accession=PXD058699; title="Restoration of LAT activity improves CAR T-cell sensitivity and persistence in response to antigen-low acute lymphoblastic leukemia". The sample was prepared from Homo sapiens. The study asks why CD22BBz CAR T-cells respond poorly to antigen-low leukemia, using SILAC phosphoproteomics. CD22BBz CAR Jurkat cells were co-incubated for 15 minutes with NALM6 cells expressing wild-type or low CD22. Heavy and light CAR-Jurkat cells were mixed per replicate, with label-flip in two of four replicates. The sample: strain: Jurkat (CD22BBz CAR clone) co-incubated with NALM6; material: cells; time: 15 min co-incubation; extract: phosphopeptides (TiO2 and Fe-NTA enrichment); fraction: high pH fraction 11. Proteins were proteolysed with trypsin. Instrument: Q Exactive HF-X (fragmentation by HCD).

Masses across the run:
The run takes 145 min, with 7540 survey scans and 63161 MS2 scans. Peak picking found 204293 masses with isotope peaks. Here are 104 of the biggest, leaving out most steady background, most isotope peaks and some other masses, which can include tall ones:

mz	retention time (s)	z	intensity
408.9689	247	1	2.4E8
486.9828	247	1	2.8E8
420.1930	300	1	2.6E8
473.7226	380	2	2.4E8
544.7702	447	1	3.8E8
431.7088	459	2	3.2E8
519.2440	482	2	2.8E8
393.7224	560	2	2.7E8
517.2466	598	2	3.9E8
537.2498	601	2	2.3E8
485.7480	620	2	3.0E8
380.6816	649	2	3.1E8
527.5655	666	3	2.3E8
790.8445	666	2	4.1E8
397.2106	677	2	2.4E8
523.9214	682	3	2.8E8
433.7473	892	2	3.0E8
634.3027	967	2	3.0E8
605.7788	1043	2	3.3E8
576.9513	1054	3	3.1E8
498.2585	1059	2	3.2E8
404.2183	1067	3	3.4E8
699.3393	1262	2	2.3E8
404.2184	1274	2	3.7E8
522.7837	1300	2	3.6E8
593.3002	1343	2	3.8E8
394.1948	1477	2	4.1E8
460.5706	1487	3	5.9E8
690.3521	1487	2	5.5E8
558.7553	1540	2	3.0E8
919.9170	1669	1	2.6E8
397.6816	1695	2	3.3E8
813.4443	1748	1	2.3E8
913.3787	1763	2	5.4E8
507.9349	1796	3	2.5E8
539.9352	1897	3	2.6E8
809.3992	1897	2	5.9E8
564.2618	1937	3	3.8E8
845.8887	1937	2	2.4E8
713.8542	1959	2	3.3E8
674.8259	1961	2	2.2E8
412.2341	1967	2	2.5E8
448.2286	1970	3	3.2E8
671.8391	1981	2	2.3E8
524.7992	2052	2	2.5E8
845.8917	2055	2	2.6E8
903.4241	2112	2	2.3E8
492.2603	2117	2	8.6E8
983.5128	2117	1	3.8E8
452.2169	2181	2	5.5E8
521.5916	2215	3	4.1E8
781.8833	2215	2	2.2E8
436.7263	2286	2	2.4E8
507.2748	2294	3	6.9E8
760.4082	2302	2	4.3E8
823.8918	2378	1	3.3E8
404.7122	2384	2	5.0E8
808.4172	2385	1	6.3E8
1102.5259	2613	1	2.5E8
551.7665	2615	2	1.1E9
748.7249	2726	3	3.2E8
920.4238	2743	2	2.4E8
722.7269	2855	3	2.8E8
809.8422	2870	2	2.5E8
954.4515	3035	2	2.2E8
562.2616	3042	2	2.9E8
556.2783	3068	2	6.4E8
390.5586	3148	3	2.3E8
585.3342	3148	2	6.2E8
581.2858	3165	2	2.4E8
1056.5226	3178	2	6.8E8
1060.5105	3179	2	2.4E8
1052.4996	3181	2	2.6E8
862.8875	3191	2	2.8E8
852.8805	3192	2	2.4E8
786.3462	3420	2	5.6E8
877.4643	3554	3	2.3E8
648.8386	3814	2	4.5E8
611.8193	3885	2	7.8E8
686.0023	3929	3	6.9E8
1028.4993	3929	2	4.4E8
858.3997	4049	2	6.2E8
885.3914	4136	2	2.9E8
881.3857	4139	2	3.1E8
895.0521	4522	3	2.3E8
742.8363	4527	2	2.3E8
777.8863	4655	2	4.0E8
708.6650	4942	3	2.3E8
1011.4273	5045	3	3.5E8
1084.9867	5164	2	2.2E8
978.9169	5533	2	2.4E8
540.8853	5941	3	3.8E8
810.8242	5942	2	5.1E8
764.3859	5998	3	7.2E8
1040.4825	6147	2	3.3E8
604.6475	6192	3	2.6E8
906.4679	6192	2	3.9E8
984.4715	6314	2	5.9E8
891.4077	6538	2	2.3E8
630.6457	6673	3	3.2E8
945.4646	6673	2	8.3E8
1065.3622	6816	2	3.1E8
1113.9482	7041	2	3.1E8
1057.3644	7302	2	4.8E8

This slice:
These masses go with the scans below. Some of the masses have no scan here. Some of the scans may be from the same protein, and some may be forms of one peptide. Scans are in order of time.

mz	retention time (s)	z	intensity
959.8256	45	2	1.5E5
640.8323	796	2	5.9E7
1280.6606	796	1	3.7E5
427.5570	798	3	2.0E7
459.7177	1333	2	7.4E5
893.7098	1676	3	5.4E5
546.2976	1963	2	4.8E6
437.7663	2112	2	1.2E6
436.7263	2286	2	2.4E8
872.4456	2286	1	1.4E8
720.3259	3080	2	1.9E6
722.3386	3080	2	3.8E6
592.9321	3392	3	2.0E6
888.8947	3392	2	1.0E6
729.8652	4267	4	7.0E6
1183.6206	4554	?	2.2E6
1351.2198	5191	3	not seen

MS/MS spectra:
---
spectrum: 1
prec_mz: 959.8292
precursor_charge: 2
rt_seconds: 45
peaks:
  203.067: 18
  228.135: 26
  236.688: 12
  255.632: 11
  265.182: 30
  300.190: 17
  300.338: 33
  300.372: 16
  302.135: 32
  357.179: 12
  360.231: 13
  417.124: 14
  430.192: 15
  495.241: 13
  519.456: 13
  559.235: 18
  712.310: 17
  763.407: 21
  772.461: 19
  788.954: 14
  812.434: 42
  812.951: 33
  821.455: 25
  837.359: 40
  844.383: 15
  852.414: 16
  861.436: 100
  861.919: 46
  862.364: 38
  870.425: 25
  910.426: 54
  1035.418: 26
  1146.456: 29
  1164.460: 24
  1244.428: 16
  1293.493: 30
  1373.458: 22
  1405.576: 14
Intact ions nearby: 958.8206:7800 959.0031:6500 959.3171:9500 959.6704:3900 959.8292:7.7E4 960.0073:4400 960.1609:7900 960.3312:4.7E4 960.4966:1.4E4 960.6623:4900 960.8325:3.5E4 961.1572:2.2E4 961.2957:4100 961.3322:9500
Peak annotations: 837.359 is y8-H3PO4, 302.135 is b3, 265.182 is y2, 559.235 is b5, 203.067 is b2, 430.192 is b4, 495.241 is y4
Peptide matches: {"SDVQEES(ph)EGS(ph)DTDDNK(+4)": "65%", "SDVQEES(ph)EGSDT(ph)DDNK(+4)": "20%"}
From: Tyrosine-protein kinase BAZ1B (BAZ1B, Q9UIG0)

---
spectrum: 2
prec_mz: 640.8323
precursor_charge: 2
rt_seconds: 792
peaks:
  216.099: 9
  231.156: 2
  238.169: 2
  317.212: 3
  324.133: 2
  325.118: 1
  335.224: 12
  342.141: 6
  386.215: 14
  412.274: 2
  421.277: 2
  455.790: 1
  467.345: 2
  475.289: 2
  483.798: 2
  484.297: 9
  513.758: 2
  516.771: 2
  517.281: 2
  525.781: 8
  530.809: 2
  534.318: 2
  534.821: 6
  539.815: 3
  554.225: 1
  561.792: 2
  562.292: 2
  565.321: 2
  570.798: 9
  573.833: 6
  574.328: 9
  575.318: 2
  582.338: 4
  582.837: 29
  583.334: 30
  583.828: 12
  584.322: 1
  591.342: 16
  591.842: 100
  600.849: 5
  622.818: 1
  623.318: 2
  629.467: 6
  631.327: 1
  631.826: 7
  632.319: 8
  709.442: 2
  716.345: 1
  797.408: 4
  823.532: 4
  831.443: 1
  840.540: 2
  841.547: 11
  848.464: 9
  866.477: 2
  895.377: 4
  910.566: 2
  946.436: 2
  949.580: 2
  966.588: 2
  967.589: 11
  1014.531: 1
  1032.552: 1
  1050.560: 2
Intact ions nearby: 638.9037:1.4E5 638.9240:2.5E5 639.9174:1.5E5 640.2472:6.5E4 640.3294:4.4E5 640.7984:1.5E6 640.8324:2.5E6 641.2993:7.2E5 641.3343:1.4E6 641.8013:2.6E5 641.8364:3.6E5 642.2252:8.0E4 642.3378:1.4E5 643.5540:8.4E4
Peak annotations: 591.842 is precursor-H3PO4++, 335.224 is y3, 841.547 is y7, 967.589 is y9-H3PO4, 484.297 is y9-H3PO4++, 216.099 is b2, 848.464 is b8-H3PO4, 632.319 is precursor-NH3++, 631.826 is precursor-H2O++, 342.141 is b4-H3PO4, 534.821 is y10-H3PO4++, 629.467 is y5, 823.532 is y7-H2O, 317.212 is y3-H2O, 946.436 is b8, 421.277 is y7++, 467.345 is y4, 238.169 is y2, 910.566 is y8-H3PO4, 412.274 is y7-H2O++, 716.345 is b7-H3PO4, 554.225 is b6-H3PO4, 455.790 is y8-H3PO4++, 1032.552 is b10-H3PO4
Peptide matches: {"NTGS(ph)PDR(+6)K(+4)PSK(+4)": "99%"}
From: Tyrosine-protein kinase BAZ1B (BAZ1B, Q9UIG0)

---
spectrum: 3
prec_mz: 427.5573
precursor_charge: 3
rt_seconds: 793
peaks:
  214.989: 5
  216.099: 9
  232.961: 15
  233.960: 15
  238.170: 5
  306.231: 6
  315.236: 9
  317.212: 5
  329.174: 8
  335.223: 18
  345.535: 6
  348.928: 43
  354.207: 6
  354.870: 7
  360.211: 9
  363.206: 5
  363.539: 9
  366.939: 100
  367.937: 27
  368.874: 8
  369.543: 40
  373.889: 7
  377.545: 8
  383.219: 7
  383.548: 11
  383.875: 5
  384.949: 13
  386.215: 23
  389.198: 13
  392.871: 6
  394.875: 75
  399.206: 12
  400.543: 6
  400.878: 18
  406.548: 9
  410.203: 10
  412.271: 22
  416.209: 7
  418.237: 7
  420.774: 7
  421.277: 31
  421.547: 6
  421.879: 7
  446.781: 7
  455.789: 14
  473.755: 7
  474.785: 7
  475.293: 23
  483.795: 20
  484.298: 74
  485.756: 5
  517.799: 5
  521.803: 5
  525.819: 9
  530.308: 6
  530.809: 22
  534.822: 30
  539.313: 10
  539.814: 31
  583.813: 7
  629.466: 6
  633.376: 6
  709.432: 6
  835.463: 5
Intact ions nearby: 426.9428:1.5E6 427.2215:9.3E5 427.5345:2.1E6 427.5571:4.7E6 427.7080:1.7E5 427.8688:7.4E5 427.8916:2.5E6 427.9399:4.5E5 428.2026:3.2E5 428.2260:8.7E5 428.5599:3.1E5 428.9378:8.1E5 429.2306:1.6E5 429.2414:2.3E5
Same neutral mass as scan 2, in a different charge state and at about the same time. Recurring here: that scan's b2, y2, y3, y5 and y7++.
Peak annotations: 484.298 is y9-H3PO4++, 421.277 is y7++, 534.822 is y10-H3PO4++, 412.271 is y7-H2O++, 335.223 is y3, 455.789 is y8-H3PO4++, 216.099 is b2, 315.236 is y5++, 583.813 is y10++, 421.879 is precursor-NH3+++, 629.466 is y5, 306.231 is y5-H2O++, 238.170 is y2, 317.212 is y3-H2O
Peptide matches: {"NTGS(ph)PDR(+6)K(+4)PSK(+4)": "99%"}
From: Tyrosine-protein kinase BAZ1B (BAZ1B, Q9UIG0)

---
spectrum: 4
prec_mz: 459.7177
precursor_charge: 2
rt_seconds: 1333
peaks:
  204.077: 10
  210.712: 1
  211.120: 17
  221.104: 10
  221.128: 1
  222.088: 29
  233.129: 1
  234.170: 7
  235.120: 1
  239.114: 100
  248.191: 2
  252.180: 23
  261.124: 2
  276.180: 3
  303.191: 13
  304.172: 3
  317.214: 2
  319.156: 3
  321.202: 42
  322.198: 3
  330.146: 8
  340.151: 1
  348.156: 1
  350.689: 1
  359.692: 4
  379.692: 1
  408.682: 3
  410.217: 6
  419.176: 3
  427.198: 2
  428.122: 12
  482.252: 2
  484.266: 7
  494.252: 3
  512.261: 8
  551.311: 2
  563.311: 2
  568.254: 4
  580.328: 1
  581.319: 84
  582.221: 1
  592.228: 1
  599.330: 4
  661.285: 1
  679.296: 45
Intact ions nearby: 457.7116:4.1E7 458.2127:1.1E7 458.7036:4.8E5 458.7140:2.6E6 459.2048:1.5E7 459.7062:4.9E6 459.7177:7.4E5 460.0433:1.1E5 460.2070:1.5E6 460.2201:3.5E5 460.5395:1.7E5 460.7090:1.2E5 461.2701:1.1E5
Peak annotations: none
Peptide matches: unassigned

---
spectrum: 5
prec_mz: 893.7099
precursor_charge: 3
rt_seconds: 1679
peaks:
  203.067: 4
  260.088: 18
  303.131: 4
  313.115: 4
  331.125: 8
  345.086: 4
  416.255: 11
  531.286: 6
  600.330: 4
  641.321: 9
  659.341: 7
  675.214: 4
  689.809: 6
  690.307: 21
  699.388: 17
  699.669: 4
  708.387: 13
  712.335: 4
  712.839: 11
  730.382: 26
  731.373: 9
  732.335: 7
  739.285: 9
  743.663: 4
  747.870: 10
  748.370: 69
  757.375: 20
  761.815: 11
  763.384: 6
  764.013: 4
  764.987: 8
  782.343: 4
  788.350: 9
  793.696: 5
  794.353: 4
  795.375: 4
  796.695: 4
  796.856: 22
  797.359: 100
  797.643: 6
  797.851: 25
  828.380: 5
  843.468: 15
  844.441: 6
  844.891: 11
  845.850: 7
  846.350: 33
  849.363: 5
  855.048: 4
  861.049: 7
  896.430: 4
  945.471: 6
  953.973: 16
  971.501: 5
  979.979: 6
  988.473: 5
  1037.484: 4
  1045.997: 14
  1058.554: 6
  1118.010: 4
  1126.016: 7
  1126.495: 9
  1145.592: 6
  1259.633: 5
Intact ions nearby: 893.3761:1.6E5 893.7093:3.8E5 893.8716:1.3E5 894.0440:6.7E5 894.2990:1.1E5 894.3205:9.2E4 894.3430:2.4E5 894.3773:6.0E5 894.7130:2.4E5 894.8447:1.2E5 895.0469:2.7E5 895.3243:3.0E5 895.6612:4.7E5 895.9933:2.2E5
Peak annotations: 730.382 is y6, 260.088 is b3, 953.973 is y17++, 843.468 is y7, 1045.997 is y19-H3PO4++, 416.255 is y3, 641.321 is y5-H2O, 331.125 is b4, 659.341 is y5, 1126.016 is y20-H3PO4++, 861.049 is precursor-H3PO4+++, 1058.554 is y9, 945.471 is y17-NH3++, 1145.592 is y10, 531.286 is y4, 988.473 is y18-H3PO4++, 1259.633 is y11, 1037.484 is y18++, 203.067 is b2, 313.115 is b4-H2O, 675.214 is b7-H3PO4, 896.430 is y16-H2O++, 303.131 is a4
Peptide matches: {"SDGAC(cam)DS(ph)PSSDK(+4)ENSSQIAQDHQK(+4)": "98%"}
From: Tyrosine-protein kinase BAZ1B (BAZ1B, Q9UIG0)

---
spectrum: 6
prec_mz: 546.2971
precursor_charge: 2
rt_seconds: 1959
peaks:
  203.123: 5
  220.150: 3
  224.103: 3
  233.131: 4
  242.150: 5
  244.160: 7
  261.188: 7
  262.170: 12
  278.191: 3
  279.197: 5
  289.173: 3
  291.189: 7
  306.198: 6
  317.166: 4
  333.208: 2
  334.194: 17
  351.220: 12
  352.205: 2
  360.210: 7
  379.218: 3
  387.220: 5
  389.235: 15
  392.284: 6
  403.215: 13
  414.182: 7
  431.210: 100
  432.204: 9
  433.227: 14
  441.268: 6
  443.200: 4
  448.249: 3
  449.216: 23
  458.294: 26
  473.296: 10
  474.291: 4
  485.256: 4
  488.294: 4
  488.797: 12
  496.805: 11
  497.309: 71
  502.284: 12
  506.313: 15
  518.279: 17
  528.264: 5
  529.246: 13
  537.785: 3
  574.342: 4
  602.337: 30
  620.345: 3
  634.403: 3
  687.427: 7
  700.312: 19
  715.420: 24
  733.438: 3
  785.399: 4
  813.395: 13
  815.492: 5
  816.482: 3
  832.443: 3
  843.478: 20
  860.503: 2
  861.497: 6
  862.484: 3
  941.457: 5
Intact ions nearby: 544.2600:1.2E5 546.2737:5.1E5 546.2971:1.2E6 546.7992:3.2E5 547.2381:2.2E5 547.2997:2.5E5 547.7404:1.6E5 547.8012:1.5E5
Peak annotations: 497.309 is precursor-H3PO4++, 602.337 is b5-H3PO4, 715.420 is b6-H3PO4, 843.478 is b7-H3PO4, 700.312 is b5, 813.395 is b6, 262.170 is y2-NH3, 473.296 is b4-H3PO4, 360.210 is b3-H3PO4, 291.189 is b2, 261.188 is y2-H2O, 392.284 is y3, 941.457 is b7, 279.197 is y2, 785.399 is a6, 537.785 is precursor-NH3++, 634.403 is y5
Peptide matches: {"R(+6)QS(ph)LELQK(+4)": "99%"}
From: Tyrosine-protein kinase BAZ1B (BAZ1B, Q9UIG0)

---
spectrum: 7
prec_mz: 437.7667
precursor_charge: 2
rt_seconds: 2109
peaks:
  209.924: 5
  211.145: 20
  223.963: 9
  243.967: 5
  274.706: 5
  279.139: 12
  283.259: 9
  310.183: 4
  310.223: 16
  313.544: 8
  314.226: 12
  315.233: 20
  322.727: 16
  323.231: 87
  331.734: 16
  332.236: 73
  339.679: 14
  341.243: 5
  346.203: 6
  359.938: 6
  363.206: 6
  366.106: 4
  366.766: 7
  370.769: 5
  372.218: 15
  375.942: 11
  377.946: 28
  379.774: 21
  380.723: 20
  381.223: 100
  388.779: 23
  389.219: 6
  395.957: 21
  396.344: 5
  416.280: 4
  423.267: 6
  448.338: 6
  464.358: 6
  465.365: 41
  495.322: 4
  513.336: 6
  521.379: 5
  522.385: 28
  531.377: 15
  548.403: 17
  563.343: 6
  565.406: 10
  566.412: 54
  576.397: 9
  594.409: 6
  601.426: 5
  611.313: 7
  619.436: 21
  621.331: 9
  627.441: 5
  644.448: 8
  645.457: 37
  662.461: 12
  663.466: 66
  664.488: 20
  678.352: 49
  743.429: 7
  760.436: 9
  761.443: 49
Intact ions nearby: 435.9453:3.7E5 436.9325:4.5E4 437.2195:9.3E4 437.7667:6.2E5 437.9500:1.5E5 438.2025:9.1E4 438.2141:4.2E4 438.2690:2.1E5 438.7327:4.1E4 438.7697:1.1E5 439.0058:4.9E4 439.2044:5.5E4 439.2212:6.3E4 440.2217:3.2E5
Peak annotations: 381.223 is y6++, 332.236 is y6-H3PO4++, 663.466 is y6-H3PO4, 566.412 is y5-H3PO4, 761.443 is y6, 465.365 is y4-H3PO4, 388.779 is precursor-H3PO4++, 211.145 is b2, 372.218 is y6-H2O++, 283.259 is y2, 743.429 is y6-H2O, 611.313 is internal-PTS(ph)LK(+4), 563.343 is y4, 396.344 is y3, 366.106 is internal-PTS(ph)
Peptide matches: {"LPTS(ph)LK(+4)K(+4)": "99%"}
From: Tyrosine-protein kinase BAZ1B (BAZ1B, Q9UIG0) (or a close relative)

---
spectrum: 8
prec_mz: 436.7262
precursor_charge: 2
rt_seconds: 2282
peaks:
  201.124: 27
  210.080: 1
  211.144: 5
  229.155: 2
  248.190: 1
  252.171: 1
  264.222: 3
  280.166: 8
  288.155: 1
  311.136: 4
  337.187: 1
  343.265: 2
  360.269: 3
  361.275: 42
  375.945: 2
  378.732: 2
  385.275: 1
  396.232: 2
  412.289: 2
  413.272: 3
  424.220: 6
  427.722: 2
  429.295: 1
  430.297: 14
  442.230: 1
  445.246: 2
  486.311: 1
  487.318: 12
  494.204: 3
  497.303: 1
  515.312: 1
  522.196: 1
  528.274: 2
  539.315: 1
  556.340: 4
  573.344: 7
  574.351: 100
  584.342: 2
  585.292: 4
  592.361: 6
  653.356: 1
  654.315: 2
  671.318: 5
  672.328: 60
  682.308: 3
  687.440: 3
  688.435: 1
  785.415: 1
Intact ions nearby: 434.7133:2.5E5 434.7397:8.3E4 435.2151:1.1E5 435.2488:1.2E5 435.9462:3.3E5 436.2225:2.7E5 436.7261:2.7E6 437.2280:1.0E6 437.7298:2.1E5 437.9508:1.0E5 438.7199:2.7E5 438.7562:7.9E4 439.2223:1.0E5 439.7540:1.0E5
Peak annotations: 574.351 is y6-H3PO4, 672.328 is y6, 361.275 is y3, 201.124 is b2, 430.297 is y4-H3PO4, 487.318 is y5-H3PO4, 211.144 is internal-PL, 585.292 is y5, 264.222 is y2, 687.440 is y7-H3PO4, 654.315 is y6-H2O, 427.722 is precursor-H2O++, 343.265 is y3-H2O, 528.274 is y4, 785.415 is y7, 288.155 is b3
Peptide matches: {"SLSGS(ph)PLK(+4)": "99%"}
From: Tyrosine-protein kinase BAZ1B (BAZ1B, Q9UIG0)

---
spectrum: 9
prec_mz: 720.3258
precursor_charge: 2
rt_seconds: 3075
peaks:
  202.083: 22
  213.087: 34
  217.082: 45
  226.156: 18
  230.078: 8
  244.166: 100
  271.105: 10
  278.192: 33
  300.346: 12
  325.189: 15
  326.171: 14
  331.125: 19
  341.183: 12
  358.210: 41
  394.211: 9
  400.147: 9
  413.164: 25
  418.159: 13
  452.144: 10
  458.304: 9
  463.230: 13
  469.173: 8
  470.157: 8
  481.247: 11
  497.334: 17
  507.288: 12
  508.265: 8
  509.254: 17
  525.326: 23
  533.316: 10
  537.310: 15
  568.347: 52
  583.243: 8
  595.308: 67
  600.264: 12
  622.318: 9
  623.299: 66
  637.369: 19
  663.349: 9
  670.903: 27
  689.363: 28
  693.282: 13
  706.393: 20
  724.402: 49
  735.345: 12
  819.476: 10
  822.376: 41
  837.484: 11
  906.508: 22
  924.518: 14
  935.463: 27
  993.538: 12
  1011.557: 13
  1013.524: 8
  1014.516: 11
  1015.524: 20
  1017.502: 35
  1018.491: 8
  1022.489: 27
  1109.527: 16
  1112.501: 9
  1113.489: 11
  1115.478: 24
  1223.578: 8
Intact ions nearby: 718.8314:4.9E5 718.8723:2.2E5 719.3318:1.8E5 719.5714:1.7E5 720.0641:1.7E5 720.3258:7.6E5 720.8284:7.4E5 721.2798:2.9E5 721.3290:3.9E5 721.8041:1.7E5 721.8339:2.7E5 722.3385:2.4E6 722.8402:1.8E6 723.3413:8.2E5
Peak annotations: 244.166 is y2, 568.347 is y5, 724.402 is y7-H3PO4, 217.082 is b2, 822.376 is y7, 358.210 is y3, 1022.489 is y9, 935.463 is y8, 202.083 is internal-NS, 331.125 is b3, 637.369 is y6-H3PO4, 226.156 is y2-H2O, 1109.527 is y10, 325.189 is internal-PLN, 924.518 is y9-H3PO4, 418.159 is b4, 1011.557 is y10-H3PO4, 341.183 is y3-NH3, 735.345 is y6, 600.264 is b6-H2O, 837.484 is y8-H3PO4, 400.147 is b4-H2O, 1223.578 is y11, 230.078 is internal-DN
Peptide matches: {"TDNSSLSS(ph)PLNPK": "99%"}
From: Tyrosine-protein kinase BAZ1B (BAZ1B, Q9UIG0)

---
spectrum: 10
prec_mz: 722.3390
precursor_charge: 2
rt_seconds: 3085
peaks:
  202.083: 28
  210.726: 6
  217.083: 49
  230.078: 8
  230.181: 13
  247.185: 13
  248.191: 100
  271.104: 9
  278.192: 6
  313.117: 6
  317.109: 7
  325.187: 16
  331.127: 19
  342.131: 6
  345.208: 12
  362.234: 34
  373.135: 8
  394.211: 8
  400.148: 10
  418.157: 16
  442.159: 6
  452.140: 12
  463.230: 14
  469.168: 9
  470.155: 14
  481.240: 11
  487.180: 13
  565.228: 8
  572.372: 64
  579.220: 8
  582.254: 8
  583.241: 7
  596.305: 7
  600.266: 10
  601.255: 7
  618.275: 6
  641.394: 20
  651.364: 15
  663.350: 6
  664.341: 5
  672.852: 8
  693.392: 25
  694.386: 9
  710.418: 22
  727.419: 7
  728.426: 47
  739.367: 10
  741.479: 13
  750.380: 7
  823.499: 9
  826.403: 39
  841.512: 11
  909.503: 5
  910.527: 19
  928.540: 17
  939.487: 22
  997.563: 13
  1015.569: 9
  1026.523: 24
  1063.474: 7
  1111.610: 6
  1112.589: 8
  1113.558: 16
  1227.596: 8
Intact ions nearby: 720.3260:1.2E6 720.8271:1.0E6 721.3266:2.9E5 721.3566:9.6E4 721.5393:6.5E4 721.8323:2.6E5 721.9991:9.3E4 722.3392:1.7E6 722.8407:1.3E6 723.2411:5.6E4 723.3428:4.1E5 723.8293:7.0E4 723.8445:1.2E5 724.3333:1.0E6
Compared with scan 9, this peptide measures about 4.03 Da heavier. Shared peaks include that scan's b2, b3 and b4. Shifted by that mass: that scan's y2 to 248.191, y3 to 362.234, y5 to 572.372, y6 to 739.367, y7 to 826.403.
Peak annotations: 248.191 is y2, 572.372 is y5, 217.083 is b2, 728.426 is y7-H3PO4, 826.403 is y7, 362.234 is y3, 202.083 is internal-NS, 1026.523 is y9, 939.487 is y8, 641.394 is y6-H3PO4, 331.127 is b3, 928.540 is y9-H3PO4, 1113.558 is y10, 418.157 is b4, 325.187 is internal-PLN, 230.181 is y2-H2O, 487.180 is b5-H2O, 345.208 is y3-NH3, 841.512 is y8-H3PO4, 739.367 is y6, 600.266 is b6-H2O, 400.148 is b4-H2O, 1015.569 is y10-H3PO4, 230.078 is internal-DN, 1227.596 is y11, 317.109 is internal-DNS, 618.275 is b6, 313.117 is b3-H2O
Peptide matches: {"TDNSSLSS(ph)PLNPK(+4)": "99%"}
From: Tyrosine-protein kinase BAZ1B (BAZ1B, Q9UIG0)

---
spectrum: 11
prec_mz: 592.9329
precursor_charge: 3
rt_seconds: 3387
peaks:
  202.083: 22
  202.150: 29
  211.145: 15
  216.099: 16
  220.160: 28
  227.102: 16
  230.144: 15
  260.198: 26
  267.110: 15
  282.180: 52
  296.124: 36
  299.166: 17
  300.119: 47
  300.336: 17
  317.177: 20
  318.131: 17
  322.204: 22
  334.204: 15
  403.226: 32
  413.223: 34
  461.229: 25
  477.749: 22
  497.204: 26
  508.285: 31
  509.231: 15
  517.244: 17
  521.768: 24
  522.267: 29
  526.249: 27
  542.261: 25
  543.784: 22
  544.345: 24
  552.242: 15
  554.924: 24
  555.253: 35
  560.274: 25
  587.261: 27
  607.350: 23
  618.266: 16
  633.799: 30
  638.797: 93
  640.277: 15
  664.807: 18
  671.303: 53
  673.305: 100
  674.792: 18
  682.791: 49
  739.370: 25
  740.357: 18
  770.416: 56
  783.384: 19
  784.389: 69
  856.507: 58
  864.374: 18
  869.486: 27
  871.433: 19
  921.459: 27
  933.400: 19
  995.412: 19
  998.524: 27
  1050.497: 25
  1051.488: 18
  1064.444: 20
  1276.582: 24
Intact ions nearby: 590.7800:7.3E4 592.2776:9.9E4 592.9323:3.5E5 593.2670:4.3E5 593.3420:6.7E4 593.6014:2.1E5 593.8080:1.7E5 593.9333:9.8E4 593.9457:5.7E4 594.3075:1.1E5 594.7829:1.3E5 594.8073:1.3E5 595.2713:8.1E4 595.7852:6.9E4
Peak annotations: 673.305 is y11-H3PO4++, 638.797 is y10++, 784.389 is y6, 671.303 is y5, 282.180 is y2, 682.791 is b11++, 413.223 is y3, 403.226 is b4-H3PO4, 633.799 is b11-H3PO4++, 202.150 is internal-SK(+4)-H2O, 220.160 is internal-SK(+4), 921.459 is y7, 587.261 is precursor-NH3+++, 497.204 is b8++, 461.229 is y7++, 542.261 is y4, 1050.497 is y8, 560.274 is precursor-H3PO4+++, 739.370 is y12-H3PO4++, 1276.582 is y10, 202.083 is b2, 317.177 is b3-NH3, 517.244 is y8-NH3++, 618.266 is b10++, 227.102 is internal-PE, 334.204 is b3, 267.110 is internal-EH
Peptide matches: {"NSK(+4)S(ph)PEEHLEEMMK(+4)": "99%"}
From: Tyrosine-protein kinase BAZ1B (BAZ1B, Q9UIG0)

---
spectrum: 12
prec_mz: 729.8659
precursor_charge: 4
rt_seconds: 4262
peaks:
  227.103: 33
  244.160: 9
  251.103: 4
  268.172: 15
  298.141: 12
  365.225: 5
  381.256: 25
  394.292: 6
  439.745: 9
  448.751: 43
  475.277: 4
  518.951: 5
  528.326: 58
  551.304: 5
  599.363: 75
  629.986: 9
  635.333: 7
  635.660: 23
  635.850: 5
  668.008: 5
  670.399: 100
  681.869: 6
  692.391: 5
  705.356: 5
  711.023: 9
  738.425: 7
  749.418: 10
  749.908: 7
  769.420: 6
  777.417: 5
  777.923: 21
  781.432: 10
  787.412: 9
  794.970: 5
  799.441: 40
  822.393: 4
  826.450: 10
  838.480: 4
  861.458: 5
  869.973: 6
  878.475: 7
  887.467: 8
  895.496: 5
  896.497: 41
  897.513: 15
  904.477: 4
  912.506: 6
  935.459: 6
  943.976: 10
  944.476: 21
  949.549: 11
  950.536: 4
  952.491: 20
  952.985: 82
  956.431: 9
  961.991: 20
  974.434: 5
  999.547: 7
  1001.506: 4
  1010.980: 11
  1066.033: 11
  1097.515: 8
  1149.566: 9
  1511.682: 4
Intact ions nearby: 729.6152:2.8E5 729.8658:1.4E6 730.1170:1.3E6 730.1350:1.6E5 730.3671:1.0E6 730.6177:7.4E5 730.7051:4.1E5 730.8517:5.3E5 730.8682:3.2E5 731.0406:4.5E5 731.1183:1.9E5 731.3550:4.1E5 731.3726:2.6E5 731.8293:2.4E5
Peak annotations: 670.399 is y6, 599.363 is y5, 528.326 is y4, 448.751 is y8++, 896.497 is y8, 799.441 is y7, 227.103 is internal-PE, 381.256 is y3, 777.923 is b14++, 961.991 is b18-H3PO4++, 268.172 is y2, 298.141 is internal-PEA, 949.549 is b8, 1010.980 is b18++, 749.418 is b13++, 781.432 is y7-H2O, 826.450 is b15++, 244.160 is b2-H2O, 439.745 is y8-H2O++, 394.292 is b3, 935.459 is y18-H3PO4++, 692.391 is b12++, 635.850 is b11++, 551.304 is b15+++, 518.951 is b14+++, 475.277 is b8++, 904.477 is b17-H3PO4++
Peptide matches: {"K(+4)EK(+4)PELSEPSHLNGPS(ph)SDPEAAFLSR(+6)": "55%", "K(+4)EK(+4)PELSEPSHLNGPSS(ph)DPEAAFLSR(+6)": "45%"}
From: Serine/threonine-protein kinase WNK1 (WNK1, Q9H4A3)

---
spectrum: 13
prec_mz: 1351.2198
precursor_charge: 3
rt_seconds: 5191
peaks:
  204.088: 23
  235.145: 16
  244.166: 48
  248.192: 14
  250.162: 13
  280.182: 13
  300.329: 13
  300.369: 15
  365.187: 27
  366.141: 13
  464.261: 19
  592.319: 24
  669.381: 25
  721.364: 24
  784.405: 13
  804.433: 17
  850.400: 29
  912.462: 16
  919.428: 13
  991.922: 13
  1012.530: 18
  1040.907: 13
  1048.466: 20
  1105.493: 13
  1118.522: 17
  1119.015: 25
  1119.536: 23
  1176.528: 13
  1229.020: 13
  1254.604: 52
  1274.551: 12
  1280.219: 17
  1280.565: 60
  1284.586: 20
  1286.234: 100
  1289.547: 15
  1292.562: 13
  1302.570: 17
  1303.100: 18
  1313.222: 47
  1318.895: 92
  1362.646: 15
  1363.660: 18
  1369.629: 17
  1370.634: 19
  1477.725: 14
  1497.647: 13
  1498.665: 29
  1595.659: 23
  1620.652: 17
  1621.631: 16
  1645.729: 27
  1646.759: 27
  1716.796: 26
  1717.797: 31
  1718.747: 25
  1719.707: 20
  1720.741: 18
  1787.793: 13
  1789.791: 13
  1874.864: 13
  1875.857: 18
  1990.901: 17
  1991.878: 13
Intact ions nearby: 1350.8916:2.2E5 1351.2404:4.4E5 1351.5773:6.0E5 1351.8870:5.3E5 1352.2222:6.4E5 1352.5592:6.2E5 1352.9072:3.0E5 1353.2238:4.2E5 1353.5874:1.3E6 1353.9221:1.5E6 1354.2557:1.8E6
Peak annotations: 1254.604 is y10, 1717.797 is y14 iso1, 850.400 is b7, 1498.665 is y12, 365.187 is b3, 1645.729 is y13, 1716.796 is y14, 1119.015 is y19++ iso1, 669.381 is y5, 592.319 is b5, 721.364 is b6, 1048.466 is b9-H3PO4, 1370.634 is y11 iso1, 464.261 is b4, 1875.857 is y16 iso1, 1369.629 is y11, 1118.522 is y19++, 912.462 is y7, 919.428 is b8-H3PO4, 784.405 is y6, 1874.864 is y16, 1105.493 is b10-H3PO4, 280.182 is y2, 250.162 is b2, 1787.793 is y15
Peptide matches: {"R(+6)SDVQEES(ph)EGS(ph)DTDDNK(+4)DSAAFEDNEVQDEFLEK(+4)": "55%", "R(+6)SDVQEES(ph)EGSDT(ph)DDNK(+4)DSAAFEDNEVQDEFLEK(+4)": "35%", "R(+6)SDVQEES(ph)EGSDTDDNK(+4)DS(ph)AAFEDNEVQDEFLEK(+4)": "5%"}
From: Tyrosine-protein kinase BAZ1B (BAZ1B, Q9UIG0)

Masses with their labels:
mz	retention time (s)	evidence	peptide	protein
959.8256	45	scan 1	SDVQEES(ph)EGS(ph)DTDDNK(+4) (site uncertain)	BAZ1B
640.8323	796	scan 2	NTGS(ph)PDR(+6)K(+4)PSK(+4)	BAZ1B
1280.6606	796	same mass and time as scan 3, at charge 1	NTGS(ph)PDR(+6)K(+4)PSK(+4)	BAZ1B
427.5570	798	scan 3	NTGS(ph)PDR(+6)K(+4)PSK(+4)	BAZ1B
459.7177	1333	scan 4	no label	-
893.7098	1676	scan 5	SDGAC(cam)DS(ph)PSSDK(+4)ENSSQIAQDHQK(+4)	BAZ1B
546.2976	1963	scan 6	R(+6)QS(ph)LELQK(+4)	BAZ1B
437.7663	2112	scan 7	LPTS(ph)LK(+4)K(+4)	BAZ1B (or a close relative)
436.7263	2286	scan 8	SLSGS(ph)PLK(+4)	BAZ1B
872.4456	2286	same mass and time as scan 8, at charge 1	SLSGS(ph)PLK(+4)	BAZ1B
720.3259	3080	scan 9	TDNSSLSS(ph)PLNPK	BAZ1B
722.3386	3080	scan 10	TDNSSLSS(ph)PLNPK(+4)	BAZ1B
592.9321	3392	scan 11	NSK(+4)S(ph)PEEHLEEMMK(+4)	BAZ1B
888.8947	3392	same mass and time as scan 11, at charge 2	NSK(+4)S(ph)PEEHLEEMMK(+4)	BAZ1B
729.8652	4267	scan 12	K(+4)EK(+4)PELSEPSHLNGPS(ph)SDPEAAFLSR(+6) (site uncertain)	WNK1
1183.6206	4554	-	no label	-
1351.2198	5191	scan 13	R(+6)SDVQEES(ph)EGS(ph)DTDDNK(+4)DSAAFEDNEVQDEFLEK(+4) (site uncertain)	BAZ1B

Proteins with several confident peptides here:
- Scans 1, 2, 3, 5, 6, 7, 8, 9, 10, 11 and 13: 9 peptides of Tyrosine-protein kinase BAZ1B (BAZ1B, Q9UIG0). These scans cover residues 152-175, 201-207, 309-319, 323-335, 345-352, 358-371, 698-731 and 1340-1347 of its 1483 residues. 1 of the peptides could also come from a close relative.